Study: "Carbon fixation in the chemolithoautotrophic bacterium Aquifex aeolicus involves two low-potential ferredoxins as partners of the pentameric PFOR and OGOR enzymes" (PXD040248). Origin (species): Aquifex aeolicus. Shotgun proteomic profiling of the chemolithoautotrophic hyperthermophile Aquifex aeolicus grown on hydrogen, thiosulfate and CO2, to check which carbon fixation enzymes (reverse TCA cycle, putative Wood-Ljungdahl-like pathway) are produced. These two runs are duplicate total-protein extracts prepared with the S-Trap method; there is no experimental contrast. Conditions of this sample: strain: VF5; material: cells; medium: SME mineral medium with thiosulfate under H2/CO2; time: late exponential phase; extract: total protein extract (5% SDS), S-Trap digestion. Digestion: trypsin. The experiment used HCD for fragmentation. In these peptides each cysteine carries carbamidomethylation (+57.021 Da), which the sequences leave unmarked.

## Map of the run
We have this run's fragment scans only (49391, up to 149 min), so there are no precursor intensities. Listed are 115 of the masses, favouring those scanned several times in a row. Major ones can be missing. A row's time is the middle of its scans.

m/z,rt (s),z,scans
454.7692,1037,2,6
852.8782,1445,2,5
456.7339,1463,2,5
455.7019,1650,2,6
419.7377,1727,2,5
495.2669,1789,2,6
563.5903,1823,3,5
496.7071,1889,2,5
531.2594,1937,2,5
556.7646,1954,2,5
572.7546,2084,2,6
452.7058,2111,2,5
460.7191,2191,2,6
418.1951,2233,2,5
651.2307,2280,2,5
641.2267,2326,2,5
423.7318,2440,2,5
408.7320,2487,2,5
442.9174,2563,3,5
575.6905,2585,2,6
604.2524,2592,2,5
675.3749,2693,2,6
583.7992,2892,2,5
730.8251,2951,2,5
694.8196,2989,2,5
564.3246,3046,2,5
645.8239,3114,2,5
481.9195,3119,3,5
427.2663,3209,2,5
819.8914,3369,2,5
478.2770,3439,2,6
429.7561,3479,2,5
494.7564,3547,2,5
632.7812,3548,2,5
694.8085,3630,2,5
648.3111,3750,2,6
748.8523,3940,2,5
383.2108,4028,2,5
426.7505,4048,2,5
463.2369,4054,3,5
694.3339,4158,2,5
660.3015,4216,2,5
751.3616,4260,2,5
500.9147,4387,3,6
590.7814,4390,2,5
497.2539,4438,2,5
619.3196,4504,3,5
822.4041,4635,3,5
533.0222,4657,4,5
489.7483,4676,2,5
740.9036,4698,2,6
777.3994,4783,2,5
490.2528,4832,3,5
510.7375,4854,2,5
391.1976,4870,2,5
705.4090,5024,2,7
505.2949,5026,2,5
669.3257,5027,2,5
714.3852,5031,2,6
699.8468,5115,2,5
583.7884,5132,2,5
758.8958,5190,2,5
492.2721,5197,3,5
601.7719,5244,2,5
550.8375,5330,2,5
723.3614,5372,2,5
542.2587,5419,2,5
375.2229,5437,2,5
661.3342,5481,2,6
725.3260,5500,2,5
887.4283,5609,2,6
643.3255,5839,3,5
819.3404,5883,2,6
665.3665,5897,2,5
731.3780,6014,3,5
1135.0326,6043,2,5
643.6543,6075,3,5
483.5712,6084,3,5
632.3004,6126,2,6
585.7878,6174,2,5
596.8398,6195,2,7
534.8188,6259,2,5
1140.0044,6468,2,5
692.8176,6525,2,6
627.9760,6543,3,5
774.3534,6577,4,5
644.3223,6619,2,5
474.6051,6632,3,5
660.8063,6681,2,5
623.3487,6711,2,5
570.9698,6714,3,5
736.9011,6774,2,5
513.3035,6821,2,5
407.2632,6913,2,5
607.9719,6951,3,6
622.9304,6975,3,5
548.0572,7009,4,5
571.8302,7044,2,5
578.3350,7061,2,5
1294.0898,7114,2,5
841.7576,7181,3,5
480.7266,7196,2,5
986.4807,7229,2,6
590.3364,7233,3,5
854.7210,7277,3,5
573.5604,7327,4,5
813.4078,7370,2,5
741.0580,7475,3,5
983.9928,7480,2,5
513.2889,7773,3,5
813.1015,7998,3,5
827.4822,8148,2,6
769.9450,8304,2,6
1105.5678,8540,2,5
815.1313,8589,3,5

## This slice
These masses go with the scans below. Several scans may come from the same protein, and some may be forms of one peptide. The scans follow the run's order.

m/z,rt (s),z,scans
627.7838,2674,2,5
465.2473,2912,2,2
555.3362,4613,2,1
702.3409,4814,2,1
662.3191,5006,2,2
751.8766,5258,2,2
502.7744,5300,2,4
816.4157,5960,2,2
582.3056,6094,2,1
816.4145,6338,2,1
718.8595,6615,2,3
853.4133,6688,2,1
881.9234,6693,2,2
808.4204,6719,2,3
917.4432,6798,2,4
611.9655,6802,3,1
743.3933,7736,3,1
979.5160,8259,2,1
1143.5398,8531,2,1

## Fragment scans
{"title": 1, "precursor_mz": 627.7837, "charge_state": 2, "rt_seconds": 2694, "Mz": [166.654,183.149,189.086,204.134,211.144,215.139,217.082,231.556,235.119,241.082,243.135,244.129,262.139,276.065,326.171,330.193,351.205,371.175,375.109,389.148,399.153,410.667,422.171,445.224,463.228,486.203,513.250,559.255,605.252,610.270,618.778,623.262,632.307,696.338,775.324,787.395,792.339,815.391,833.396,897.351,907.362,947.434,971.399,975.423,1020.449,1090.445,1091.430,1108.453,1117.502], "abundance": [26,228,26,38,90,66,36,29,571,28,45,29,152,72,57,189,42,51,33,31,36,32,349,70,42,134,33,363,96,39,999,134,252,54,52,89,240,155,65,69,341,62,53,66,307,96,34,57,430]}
Assigned peaks:
262.139,y2 +DK
422.171,y3 +C
632.307,y5 +PI
792.339,y6 +C
907.362,y7 +D
1020.449,y8 +L
1117.502,y9 +P
559.255,y9^2
235.119,b2 +HP
463.228,b4 +LD
623.262,b5 +C
833.396,b7 +PI
1108.453,b9 +CD
244.129,y2-H2O
330.193,b3-H2O
445.224,b4-H2O
605.252,b5-H2O
815.391,b7-H2O
975.423,b8-H2O
1090.445,b9-H2O
618.778,prec-H2O^2
183.149,int PL-CO
211.144,int PL
276.065,int DC
326.171,int PLD
371.175,int CPI
389.148,int LDC
486.203,int PLDC
696.338,int PLDCPI
Suggested sequence: HPLDCPICDK
Certainty: very high, 99%

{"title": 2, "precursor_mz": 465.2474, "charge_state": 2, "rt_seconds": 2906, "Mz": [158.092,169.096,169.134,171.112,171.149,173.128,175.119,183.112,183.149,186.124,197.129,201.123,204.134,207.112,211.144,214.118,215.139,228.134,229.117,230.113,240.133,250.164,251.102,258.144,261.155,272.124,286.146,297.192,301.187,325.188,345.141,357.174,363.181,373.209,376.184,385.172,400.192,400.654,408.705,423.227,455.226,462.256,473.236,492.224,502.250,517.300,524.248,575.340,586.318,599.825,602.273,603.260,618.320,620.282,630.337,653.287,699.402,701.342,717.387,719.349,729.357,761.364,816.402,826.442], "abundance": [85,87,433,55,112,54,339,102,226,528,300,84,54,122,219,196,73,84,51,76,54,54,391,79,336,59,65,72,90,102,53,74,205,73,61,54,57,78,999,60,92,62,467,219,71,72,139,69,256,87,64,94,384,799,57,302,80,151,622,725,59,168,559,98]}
Assigned peaks:
175.119,y1 +R
363.181,y3 +GM
492.224,y4 +E
620.282,y5 +Q
719.349,y6 +V
816.402,y7 +P
408.705,y7^2
211.144,b2 +LP
158.092,y1-NH3
602.273,y5-H2O
603.260,y5-NH3
701.342,y6-H2O
400.192,y7-NH3^2
183.149,a2
325.188,int PVQ
357.174,int VQE
Suggested sequence: LPVQEGMR
Certainty: very high, 99%

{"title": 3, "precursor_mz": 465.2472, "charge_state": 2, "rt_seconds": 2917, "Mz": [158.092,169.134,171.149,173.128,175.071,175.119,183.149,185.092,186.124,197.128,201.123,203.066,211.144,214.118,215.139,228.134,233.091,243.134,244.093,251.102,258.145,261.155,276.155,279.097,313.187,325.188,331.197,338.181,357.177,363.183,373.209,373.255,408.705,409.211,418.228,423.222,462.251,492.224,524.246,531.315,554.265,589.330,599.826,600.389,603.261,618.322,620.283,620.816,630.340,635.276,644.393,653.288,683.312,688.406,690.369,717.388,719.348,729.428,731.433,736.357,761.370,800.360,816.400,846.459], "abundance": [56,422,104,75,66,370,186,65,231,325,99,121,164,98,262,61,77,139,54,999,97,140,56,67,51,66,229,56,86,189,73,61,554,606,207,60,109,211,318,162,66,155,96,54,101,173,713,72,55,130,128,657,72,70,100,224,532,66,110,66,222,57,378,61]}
Same precursor as scan 2 and at about the same time. The peaks in common include that scan's b2, y1, y3, y4, y5, y6, y7 and y7^2.
Assigned peaks:
175.119,y1 +R
363.183,y3 +GM
492.224,y4 +E
620.283,y5 +Q
719.348,y6 +V
816.400,y7 +P
408.705,y7^2
211.144,b2 +LP
158.092,y1-NH3
603.261,y5-NH3
183.149,a2
325.188,int PVQ
357.177,int VQE
Suggested sequence: LPVQEGMR
Certainty: very high, 99%

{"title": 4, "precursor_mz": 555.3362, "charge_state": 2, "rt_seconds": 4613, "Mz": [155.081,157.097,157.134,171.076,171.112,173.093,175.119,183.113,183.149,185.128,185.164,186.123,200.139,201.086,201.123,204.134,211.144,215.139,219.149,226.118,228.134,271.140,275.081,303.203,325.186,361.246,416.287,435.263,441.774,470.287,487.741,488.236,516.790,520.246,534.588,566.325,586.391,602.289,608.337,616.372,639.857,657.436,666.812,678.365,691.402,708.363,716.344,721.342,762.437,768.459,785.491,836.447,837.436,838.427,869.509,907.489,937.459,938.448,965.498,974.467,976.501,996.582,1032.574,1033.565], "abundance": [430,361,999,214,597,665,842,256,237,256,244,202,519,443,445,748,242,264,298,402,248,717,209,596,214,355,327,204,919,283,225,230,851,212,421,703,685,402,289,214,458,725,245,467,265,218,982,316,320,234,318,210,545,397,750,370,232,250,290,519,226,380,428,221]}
Assigned peaks:
204.134,y2 +GK
303.203,y3 +V
416.287,y4 +I
586.391,y6 +GI
657.436,y7 +A
785.491,y8 +Q
441.774,y9^2 +P
470.287,y10^2 +G
996.582,y11 +G
171.112,b2 +LG
228.134,b3 +G
325.186,b4 +P
186.123,y2-H2O
768.459,y8-NH3
200.139,a3
Suggested sequence: LGGPQAGIIVGK
Certainty: very high, 99%

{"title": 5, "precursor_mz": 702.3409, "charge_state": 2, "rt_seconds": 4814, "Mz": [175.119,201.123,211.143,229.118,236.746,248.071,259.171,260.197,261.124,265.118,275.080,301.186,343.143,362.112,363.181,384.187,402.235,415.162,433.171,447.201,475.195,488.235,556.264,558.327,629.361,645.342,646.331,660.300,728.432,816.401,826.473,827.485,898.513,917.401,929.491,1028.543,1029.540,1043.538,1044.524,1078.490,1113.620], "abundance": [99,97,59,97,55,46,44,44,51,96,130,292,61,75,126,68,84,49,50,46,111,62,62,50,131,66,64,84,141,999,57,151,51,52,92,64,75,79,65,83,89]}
Against scan 2, the neutral mass is about 474.19 Da heavier. Recurring here: scan 2's y1, y3 and y7.
Assigned peaks:
175.119,y1 +R
363.181,y3 +GM
816.401,y7
929.491,y8 +L
1043.538,y9 +N
201.123,b2 +IS
475.195,b4 +CN
343.143,b3-H2O
447.201,a4
362.112,int SCN
Suggested sequence: ISCNLPVQEGMR
Certainty: very high, 99%

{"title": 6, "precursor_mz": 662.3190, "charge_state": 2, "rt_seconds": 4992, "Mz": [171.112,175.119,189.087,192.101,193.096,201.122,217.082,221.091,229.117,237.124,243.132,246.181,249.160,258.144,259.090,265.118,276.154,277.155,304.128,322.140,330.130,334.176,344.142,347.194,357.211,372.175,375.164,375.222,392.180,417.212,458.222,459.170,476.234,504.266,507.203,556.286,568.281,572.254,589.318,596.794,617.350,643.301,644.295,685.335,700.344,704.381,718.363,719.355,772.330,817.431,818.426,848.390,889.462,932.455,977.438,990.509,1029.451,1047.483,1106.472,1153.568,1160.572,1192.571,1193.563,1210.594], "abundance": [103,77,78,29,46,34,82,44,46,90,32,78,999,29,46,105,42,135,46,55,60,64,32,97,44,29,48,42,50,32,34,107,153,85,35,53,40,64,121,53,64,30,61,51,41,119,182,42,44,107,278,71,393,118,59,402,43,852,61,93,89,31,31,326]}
Assigned peaks:
276.154,y2 +EK
347.194,y3 +A
476.234,y4 +E
589.318,y5 +I
718.363,y6 +E
817.431,y7 +V
932.455,y8 +D
1047.483,y9 +D
1160.572,y10 +I
277.155,b2 +YI
392.180,b3 +D
507.203,b4 +D
848.390,b7 +VEI
977.438,b8 +E
258.144,y2-H2O
458.222,y4-H2O
700.344,y6-H2O
249.160,a2
201.122,int ID-CO
229.117,int ID
243.132,int EI
330.130,int DDV
344.142,int IDD
372.175,int EIE
459.170,int DDVE
Suggested sequence: YIDDVEIEAEK
Certainty: very high, 99%

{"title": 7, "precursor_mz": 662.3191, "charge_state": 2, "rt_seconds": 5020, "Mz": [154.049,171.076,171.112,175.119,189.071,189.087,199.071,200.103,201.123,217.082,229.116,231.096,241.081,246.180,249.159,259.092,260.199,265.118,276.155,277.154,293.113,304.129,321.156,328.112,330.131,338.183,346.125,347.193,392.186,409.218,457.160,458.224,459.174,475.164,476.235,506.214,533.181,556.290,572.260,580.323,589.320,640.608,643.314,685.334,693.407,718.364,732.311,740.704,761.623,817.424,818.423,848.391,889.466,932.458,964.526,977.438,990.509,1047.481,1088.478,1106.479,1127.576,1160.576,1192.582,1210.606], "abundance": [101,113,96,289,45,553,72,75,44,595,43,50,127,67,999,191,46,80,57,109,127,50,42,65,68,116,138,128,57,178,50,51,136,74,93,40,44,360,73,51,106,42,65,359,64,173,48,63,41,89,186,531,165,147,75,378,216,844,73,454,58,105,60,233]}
Same precursor as scan 6 and at about the same time. Shared peaks include scan 6's y3, y4, y5, y6, y7, y8, y9 and y10.
Assigned peaks:
276.155,y2 +EK
347.193,y3 +A
476.235,y4 +E
589.320,y5 +I
718.364,y6 +E
817.424,y7 +V
409.218,y7^2
932.458,y8 +D
1047.481,y9 +D
1160.576,y10 +I
277.154,b2 +YI
392.186,b3 +D
848.391,b7
977.438,b8 +E
458.224,y4-H2O
249.159,a2
330.131,int DDV
459.174,int DDVE
Suggested sequence: YIDDVEIEAEK
Certainty: very high, 99%

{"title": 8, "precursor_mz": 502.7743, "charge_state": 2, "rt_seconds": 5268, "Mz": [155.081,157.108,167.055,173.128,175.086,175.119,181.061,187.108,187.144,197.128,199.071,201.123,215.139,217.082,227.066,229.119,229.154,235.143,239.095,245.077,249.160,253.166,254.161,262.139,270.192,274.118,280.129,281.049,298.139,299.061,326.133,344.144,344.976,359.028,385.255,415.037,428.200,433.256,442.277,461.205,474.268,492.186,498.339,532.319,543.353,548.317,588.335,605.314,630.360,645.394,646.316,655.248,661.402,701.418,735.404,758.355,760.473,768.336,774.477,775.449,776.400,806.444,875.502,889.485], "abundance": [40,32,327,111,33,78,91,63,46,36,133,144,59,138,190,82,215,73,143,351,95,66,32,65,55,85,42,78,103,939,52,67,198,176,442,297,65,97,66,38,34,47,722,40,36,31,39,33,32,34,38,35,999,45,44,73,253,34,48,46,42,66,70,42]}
Assigned peaks:
175.119,y1 +R
157.108,y1-H2O
270.192,y2-H2O
Suggested sequence: YEDIPVIR
Certainty: low, 60%

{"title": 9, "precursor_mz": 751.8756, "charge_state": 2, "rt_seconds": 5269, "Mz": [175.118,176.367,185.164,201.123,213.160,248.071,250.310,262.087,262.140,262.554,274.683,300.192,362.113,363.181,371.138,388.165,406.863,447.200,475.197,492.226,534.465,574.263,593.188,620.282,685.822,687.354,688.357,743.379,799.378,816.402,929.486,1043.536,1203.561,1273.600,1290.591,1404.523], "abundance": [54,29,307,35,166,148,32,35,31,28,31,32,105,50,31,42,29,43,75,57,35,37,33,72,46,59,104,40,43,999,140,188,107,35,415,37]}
Against scan 5, this peptide measures about 99.07 Da heavier. The peaks in common include that scan's y1, y3, y7, y8 and y9. Shifted by that mass: scan 5's b2 to 300.192 (b3 here), b4 to 574.263 (b5 here).
Assigned peaks:
175.118,y1 +R
363.181,y3 +GM
492.226,y4 +E
620.282,y5 +Q
816.402,y7 +PV
929.486,y8 +L
1043.536,y9 +N
1203.561,y10 +C
1290.591,y11 +S
213.160,b2 +VI
300.192,b3 +S
574.263,b5 +CN
687.354,b6 +L
475.197,y4-NH3
799.378,y7-NH3
185.164,a2
201.123,int IS
248.071,int SC
362.113,int SCN
388.165,int CNL
Suggested sequence: VISCNLPVQEGMR
Certainty: very high, 99%

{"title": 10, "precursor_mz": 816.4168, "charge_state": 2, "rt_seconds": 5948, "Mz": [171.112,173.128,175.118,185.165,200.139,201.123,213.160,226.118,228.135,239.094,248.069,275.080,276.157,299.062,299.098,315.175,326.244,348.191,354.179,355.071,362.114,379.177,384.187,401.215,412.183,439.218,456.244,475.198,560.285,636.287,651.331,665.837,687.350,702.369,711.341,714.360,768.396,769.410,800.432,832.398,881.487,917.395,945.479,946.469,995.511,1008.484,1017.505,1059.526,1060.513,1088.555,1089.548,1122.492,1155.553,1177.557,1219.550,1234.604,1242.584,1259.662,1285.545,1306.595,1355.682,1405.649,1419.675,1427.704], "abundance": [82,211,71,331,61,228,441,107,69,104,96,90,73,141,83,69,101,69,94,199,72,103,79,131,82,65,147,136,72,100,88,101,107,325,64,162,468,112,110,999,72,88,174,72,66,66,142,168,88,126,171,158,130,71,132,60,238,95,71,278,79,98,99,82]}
Relative to scan 9, the neutral mass is about 129.08 Da heavier. The peaks in common include that scan's y1. Shifted by that mass: that scan's y7 to 945.479 (y8 here), y11 to 1419.675 (y12 here).
Assigned peaks:
175.118,y1 +R
379.177,y3 +GM(+15.99)
832.398,y7
945.479,y8 +L
1059.526,y9 +N
1219.550,y10 +C
1306.595,y11 +S
1419.675,y12 +I
213.160,b2 +LV
326.244,b3 +I
687.350,b6 +SCN
800.432,b7 +L
315.175,y3-CH4SO
768.396,y7-CH4SO
881.487,y8-CH4SO
1155.553,y10-CH4SO
1242.584,y11-CH4SO
1355.682,y12-CH4SO
185.165,a2
362.114,int SCN
475.198,int ISCN
Suggested sequence: LVISCNLPVQEGM(+15.99)R
Certainty: very high, 99%

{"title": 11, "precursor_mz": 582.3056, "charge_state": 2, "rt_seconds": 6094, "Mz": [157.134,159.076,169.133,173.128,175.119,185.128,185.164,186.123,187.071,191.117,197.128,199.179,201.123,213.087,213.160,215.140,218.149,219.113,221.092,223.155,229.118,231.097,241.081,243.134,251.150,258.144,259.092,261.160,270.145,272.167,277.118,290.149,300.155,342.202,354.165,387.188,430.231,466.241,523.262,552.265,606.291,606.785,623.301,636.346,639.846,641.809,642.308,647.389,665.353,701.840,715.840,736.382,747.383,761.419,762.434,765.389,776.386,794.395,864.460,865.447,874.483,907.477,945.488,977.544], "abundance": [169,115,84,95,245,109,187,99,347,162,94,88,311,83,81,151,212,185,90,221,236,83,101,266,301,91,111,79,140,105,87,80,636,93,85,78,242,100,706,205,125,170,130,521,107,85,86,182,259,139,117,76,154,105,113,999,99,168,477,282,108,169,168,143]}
Assigned peaks:
175.119,y1 +R
466.241,y4 +GSF
523.262,y5 +G
636.346,y6 +I
765.389,y7 +E
864.460,y8 +V
977.544,y9 +L
187.071,b2 +GE
300.155,b3 +L
747.383,y7-H2O
159.076,a2
342.202,int ELV
Suggested sequence: GELVEIGGSFR
Certainty: very high, 99%
Probably co-isolated: EELELFEEK, 2+, precursor 583.28. Ions: b2 259.092, y4 552.265, y5 665.353, y6 794.395, y7 907.477

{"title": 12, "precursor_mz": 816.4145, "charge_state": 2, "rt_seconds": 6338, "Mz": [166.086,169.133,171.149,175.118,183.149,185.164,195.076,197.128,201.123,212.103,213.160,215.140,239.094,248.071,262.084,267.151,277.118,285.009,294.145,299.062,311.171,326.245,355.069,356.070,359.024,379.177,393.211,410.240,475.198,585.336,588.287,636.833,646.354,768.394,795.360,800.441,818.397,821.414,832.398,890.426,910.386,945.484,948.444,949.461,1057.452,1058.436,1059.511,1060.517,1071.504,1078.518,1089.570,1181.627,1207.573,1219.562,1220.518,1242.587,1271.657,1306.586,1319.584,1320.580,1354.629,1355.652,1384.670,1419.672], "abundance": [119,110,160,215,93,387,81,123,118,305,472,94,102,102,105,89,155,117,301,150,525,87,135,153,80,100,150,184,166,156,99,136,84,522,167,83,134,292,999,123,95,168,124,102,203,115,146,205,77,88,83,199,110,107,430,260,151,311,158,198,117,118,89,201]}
The same precursor as scan 10, but 7 min later. The peaks in common include scan 10's y1, y3, y7, y8, y9, y10, y11 and y12.
Assigned peaks:
175.118,y1 +R
379.177,y3 +GM(+15.99)
832.398,y7
945.484,y8 +L
1059.511,y9 +N
1219.562,y10 +C
1306.586,y11 +S
1419.672,y12 +I
213.160,b2 +LV
326.245,b3 +I
800.441,b7
1242.587,y11-CH4SO
185.164,a2
475.198,int ISCN
Suggested sequence: LVISCNLPVQEGM(+15.99)R
Certainty: very high, 99%

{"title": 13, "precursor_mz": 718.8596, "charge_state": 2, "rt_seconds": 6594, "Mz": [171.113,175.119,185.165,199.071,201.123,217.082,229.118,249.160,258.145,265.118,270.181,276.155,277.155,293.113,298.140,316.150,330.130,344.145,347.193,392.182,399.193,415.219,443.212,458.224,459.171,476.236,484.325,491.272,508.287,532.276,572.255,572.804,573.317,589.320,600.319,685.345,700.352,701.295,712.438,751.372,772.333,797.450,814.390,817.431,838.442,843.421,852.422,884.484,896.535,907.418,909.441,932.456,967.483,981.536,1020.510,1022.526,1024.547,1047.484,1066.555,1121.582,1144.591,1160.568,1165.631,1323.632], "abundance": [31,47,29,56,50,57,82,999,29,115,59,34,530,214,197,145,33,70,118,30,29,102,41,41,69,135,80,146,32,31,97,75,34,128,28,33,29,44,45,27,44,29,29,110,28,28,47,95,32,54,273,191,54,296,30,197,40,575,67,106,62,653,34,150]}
Against scan 7, this peptide measures about 113.08 Da heavier. The peaks in common include that scan's y2, y3, y4, y5, y7, y8, y9 and y10.
Assigned peaks:
276.155,y2 +EK
347.193,y3 +A
476.236,y4 +E
589.320,y5 +I
817.431,y7 +VE
932.456,y8 +D
1047.484,y9 +D
1160.568,y10 +I
1323.632,y11 +Y
277.155,b2 +IY
258.145,y2-H2O
458.224,y4-H2O
700.352,y6-H2O
249.160,a2
201.123,int ID-CO
229.118,int ID
330.130,int DDV
344.145,int IDD
392.182,int YID
443.212,int IDDV
459.171,int DDVE
Suggested sequence: IYIDDVEIEAEK
Certainty: very high, 99%
Probably co-isolated: DTVVIGTQDFVSR, 2+, precursor 718.87. Ions: y1 175.119, b2 217.082, b3 316.150, b4 415.219, y4 508.287, y6 751.372, y7 852.422, y8 909.441, y9 1022.526

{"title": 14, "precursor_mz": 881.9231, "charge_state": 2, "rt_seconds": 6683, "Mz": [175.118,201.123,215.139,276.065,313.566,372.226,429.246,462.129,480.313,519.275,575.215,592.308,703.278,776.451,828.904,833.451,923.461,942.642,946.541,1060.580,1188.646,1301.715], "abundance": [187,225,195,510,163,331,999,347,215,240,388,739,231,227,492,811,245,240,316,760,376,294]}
Assigned peaks:
372.226,y3 +PQK
429.246,y4 +G
592.308,y5 +Y
833.451,y8 +GAI
946.541,y9 +L
1060.580,y10 +N
1188.646,y11 +Q
1301.715,y12 +L
462.129,b4
575.215,b5 +L
703.278,b6 +Q
276.065,int CD
Suggested sequence: GECDLQNLGAIYGPQK
Certainty: very high, 99%

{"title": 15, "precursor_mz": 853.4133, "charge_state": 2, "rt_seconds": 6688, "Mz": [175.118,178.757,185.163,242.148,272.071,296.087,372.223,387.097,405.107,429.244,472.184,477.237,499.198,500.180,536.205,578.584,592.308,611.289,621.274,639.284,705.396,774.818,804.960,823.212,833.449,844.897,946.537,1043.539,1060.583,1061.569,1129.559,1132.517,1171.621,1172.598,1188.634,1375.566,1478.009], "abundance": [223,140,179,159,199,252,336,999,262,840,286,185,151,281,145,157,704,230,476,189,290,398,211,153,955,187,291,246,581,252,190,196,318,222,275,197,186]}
Relative to scan 14, the neutral mass is about 57.02 Da lighter. Shared peaks include scan 14's y3, y4, y5, y8, y9, y10 and y11. Shifted by that mass: that scan's b4 to 405.107 (b3 here).
Assigned peaks:
372.223,y3 +PQK
429.244,y4 +G
592.308,y5 +Y
705.396,y6 +I
833.449,y8 +GA
946.537,y9 +L
1060.583,y10 +N
1188.634,y11 +Q
405.107,b3 +ECD
272.071,b2-H2O
387.097,b3-H2O
500.180,b4-H2O
844.897,prec-NH3^2
242.148,int LQ
Suggested sequence: ECDLQNLGAIYGPQK
Certainty: very high, 99%

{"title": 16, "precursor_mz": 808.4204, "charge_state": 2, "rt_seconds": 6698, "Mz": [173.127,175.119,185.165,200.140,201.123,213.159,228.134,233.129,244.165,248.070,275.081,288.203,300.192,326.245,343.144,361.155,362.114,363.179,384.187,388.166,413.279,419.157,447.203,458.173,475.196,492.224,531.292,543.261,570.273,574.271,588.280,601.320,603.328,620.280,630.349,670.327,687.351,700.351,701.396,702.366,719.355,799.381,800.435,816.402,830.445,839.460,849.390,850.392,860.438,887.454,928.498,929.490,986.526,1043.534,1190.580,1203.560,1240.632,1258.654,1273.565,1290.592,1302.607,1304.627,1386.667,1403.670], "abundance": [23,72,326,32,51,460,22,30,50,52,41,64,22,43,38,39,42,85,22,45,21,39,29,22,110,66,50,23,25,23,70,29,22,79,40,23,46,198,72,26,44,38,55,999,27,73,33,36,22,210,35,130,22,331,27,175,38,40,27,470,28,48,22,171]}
Against scan 12, the neutral mass is about 15.99 Da lighter. The peaks in common include that scan's b2, b3, b7 and y1. Shifted by that mass: that scan's y3 to 363.179, y7 to 816.402, y8 to 929.490, y9 to 1043.534, y10 to 1203.560.
Assigned peaks:
175.119,y1 +R
363.179,y3 +GM
492.224,y4 +E
620.280,y5 +Q
719.355,y6 +V
816.402,y7 +P
929.490,y8 +L
1043.534,y9 +N
1203.560,y10 +C
1290.592,y11 +S
1403.670,y12 +I
213.159,b2 +LV
326.245,b3 +I
413.279,b4 +S
687.351,b6 +CN
800.435,b7 +L
475.196,y4-NH3
799.381,y7-NH3
1273.565,y11-NH3
1386.667,y12-NH3
670.327,b6-NH3
185.165,a2
173.127,int IS-CO
200.140,int NL-CO
201.123,int IS
228.134,int NL
248.070,int SC
275.081,int CN
300.192,int VIS
343.144,int ISC-H2O
361.155,int ISC
362.114,int SCN
388.166,int CNL
Suggested sequence: LVISCNLPVQEGMR
Certainty: very high, 99%

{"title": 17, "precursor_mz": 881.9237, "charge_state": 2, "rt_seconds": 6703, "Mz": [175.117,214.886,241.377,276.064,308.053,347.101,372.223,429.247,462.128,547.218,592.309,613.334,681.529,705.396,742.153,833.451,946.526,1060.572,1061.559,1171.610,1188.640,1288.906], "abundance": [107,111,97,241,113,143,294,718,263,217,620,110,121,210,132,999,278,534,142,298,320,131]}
Same precursor as scan 14 and at about the same time. The peaks in common include scan 14's b4, y3, y4, y5, y8, y9, y10 and y11.
Assigned peaks:
372.223,y3 +PQK
429.247,y4 +G
592.309,y5 +Y
705.396,y6 +I
833.451,y8 +GA
946.526,y9 +L
1060.572,y10 +N
1188.640,y11 +Q
347.101,b3 +GEC
462.128,b4 +D
1171.610,y11-NH3
276.064,int CD
Suggested sequence: GECDLQNLGAIYGPQK
Certainty: very high, 99%

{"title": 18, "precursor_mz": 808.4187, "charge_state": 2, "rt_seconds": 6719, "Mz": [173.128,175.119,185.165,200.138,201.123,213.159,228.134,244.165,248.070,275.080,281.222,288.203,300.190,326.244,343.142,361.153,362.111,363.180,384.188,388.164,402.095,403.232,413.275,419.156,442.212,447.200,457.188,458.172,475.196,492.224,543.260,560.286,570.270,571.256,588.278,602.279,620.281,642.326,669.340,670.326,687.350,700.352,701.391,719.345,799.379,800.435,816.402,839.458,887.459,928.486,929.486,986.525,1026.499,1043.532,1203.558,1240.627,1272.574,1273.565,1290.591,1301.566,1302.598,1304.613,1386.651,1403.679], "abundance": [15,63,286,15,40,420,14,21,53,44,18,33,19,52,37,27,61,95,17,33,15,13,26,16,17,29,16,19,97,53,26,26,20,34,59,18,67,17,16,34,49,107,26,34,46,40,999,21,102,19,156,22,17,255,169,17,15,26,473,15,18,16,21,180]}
Same precursor as scan 16 and at about the same time. The peaks in common include that scan's y5, y6, y7, y8, y9, y10, y11 and y12.
Assigned peaks:
175.119,y1 +R
363.180,y3 +GM
492.224,y4 +E
620.281,y5 +Q
719.345,y6 +V
816.402,y7 +P
929.486,y8 +L
1043.532,y9 +N
1203.558,y10 +C
602.279,y10^2
1290.591,y11 +S
1403.679,y12 +I
213.159,b2 +LV
326.244,b3 +I
413.275,b4 +S
687.350,b6 +CN
800.435,b7 +L
475.196,y4-NH3
799.379,y7-NH3
1026.499,y9-NH3
1272.574,y11-H2O
1273.565,y11-NH3
1386.651,y12-NH3
669.340,b6-H2O
670.326,b6-NH3
185.165,a2
173.128,int IS-CO
200.138,int NL-CO
201.123,int IS
228.134,int NL
248.070,int SC
275.080,int CN
300.190,int VIS
343.142,int ISC-H2O
361.153,int ISC
362.111,int SCN
388.164,int CNL
Suggested sequence: LVISCNLPVQEGMR
Certainty: very high, 99%

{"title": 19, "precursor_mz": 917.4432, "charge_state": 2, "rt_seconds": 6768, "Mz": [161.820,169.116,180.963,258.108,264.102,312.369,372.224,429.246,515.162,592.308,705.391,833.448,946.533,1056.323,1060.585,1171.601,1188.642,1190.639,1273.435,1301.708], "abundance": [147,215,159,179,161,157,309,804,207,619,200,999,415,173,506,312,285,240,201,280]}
Relative to scan 17, the neutral mass is about 71.04 Da heavier. Recurring here: that scan's y3, y4, y5, y6, y8, y9, y10 and y11.
Assigned peaks:
372.224,y3 +PQK
429.246,y4 +G
592.308,y5 +Y
705.391,y6 +I
833.448,y8 +GA
946.533,y9 +L
1060.585,y10 +N
1188.642,y11 +Q
1301.708,y12 +L
258.108,b3 +AGE
1171.601,y11-NH3
Suggested sequence: AGECDLQNLGAIYGPQK
Certainty: very high, 99%

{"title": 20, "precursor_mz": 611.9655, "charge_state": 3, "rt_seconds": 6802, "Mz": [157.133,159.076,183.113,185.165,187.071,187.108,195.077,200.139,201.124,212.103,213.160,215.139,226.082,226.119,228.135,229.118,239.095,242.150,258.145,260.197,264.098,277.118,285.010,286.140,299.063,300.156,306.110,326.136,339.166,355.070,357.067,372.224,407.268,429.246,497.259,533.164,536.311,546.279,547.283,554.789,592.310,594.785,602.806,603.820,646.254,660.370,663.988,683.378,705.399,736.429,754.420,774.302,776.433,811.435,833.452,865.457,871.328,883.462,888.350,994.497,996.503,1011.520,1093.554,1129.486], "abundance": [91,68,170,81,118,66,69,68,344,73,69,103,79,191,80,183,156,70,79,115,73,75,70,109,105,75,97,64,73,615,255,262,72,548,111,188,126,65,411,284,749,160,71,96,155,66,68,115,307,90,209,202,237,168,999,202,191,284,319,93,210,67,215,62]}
The same neutral mass as scan 19, in a different charge state. Recurring here: scan 19's y3, y4, y5, y6 and y8.
Assigned peaks:
372.224,y3 +PQK
429.246,y4 +G
592.310,y5 +Y
705.399,y6 +I
776.433,y7 +A
833.452,y8 +G
533.164,b5
646.254,b6 +L
774.302,b7 +Q
888.350,b8 +N
1129.486,b11 +LGA
258.145,y2-NH3
871.328,b8-NH3
242.150,int LGA
Suggested sequence: AGECDLQNLGAIYGPQK
Certainty: very high, 99%

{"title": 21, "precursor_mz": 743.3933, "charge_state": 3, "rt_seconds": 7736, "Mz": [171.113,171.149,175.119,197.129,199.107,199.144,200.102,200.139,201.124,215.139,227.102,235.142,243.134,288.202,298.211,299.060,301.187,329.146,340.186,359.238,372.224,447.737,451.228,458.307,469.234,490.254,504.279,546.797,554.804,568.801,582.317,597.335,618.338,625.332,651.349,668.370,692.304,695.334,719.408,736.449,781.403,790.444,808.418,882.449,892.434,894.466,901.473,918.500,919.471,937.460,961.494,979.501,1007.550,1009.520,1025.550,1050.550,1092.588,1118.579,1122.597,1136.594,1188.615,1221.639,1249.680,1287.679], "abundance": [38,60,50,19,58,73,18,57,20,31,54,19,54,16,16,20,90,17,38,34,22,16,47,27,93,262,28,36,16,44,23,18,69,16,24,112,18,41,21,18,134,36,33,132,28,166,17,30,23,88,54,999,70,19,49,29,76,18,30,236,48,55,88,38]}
Assigned peaks:
175.119,y1 +R
288.202,y2 +I
359.238,y3 +A
458.307,y4 +V
618.338,y5 +C
781.403,y6 +Y
882.449,y7 +T
979.501,y8 +P
490.254,y8^2
1092.588,y9 +L
546.797,y9^2
1221.639,y10 +E
200.139,b2 +AK
668.370,b8
894.466,b10 +PE
447.737,b10^2
1007.550,b11 +L
504.279,b11^2
1136.594,b12 +E
568.801,b12^2
1249.680,b13 +L
961.494,y8-H2O
451.228,b6-NH3
651.349,b8-NH3
1118.579,b12-H2O
171.113,int VA
199.107,int PT
201.124,int SL
215.139,int EL-CO
227.102,int PE
243.134,int EL
340.186,int LPE
582.317,int PELEL
692.304,int PTYCVA
Suggested sequence: AKPGGGSLPELELPTYCVAIR
Certainty: very high, 99%
Probably co-isolated: VVVYSSDVLTYIK, 2+, precursor 743.41. Ions: b2 199.144, b3 298.211, y9 1025.550, y10 1188.615, y11 1287.679

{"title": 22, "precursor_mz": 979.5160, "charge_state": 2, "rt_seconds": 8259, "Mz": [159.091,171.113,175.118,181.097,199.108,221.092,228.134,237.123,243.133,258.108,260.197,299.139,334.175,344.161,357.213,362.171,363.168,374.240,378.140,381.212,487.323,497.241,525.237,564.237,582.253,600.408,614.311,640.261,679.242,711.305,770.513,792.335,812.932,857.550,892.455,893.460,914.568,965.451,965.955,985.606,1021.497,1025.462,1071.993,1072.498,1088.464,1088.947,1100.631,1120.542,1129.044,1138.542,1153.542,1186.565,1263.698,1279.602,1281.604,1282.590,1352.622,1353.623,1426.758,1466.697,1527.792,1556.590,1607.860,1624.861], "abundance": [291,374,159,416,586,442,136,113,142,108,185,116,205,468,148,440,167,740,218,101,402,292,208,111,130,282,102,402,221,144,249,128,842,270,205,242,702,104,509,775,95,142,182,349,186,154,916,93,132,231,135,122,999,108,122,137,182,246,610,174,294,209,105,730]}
Assigned peaks:
260.197,y2 +LK
374.240,y3 +N
487.323,y4 +I
600.408,y5 +L
770.513,y7 +GL
857.550,y8 +S
914.568,y9 +G
985.606,y10 +A
1100.631,y11 +D
1263.698,y12 +Y
1426.758,y13 +Y
1527.792,y14 +T
1624.861,y15 +P
812.932,y15^2
221.092,b2 +YG
334.175,b3 +I
357.213,y3-NH3
171.113,int GI
181.097,int PT-H2O
199.108,int PT
228.134,int IN
344.161,int PTY-H2O
362.171,int PTY
525.237,int PTYY
640.261,int PTYYD
Suggested sequence: YGIPTYYDAGSGLLINLK
Certainty: very high, 99%

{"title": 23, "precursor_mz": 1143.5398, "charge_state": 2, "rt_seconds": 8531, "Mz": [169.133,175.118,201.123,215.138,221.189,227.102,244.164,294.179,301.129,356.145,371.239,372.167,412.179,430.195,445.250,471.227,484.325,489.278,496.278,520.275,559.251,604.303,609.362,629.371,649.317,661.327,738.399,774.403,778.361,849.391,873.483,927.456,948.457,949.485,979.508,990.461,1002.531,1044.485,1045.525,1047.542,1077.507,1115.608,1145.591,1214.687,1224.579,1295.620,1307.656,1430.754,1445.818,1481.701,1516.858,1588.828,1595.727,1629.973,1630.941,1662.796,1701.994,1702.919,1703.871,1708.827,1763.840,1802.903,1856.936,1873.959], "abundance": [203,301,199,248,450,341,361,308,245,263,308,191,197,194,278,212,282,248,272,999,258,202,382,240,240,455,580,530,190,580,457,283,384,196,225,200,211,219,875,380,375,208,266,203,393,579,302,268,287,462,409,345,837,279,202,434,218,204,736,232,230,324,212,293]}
Assigned peaks: none
Suggested sequence: no confident match

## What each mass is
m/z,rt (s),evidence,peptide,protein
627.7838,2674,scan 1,HPLDCPICDK,nuoG
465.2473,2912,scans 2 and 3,LPVQEGMR,nuoG
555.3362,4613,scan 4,LGGPQAGIIVGK,selA
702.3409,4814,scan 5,ISCNLPVQEGMR,nuoG
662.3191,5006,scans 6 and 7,YIDDVEIEAEK,nuoG
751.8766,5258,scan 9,VISCNLPVQEGMR,nuoG
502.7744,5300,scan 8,YEDIPVIR (uncertain),"selA, if the peptide is right"
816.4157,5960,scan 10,LVISCNLPVQEGM(+15.99)R,nuoG
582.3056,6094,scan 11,GELVEIGGSFR,selA
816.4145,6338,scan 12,LVISCNLPVQEGM(+15.99)R,nuoG
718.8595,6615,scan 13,IYIDDVEIEAEK,nuoG
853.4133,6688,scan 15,ECDLQNLGAIYGPQK,nuoG
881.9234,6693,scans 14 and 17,GECDLQNLGAIYGPQK,nuoG
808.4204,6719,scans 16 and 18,LVISCNLPVQEGMR,nuoG
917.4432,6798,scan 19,AGECDLQNLGAIYGPQK,nuoG
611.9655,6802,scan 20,AGECDLQNLGAIYGPQK,nuoG
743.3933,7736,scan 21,AKPGGGSLPELELPTYCVAIR,selA
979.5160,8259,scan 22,YGIPTYYDAGSGLLINLK,selA
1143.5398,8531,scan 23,unknown,-

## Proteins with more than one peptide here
- Scans 1, 2, 3, 5, 6, 7, 9, 10, 12, 13, 14, 15, 16, 17, 18, 19 and 20: 10 peptides of NADH dehydrogenase I chain G (nuoG, O66748). These scans cover residues 7-18, 61-74 and 99-125 of its 632 residues.
- Scans 4, 11, 21 and 22: 4 peptides of L-seryl-tRNA(Sec) selenium transferase (selA, O67140). These scans cover residues 164-174, 240-257, 287-298 and 378-398 of its 452 residues. Scan 8 may belong here too.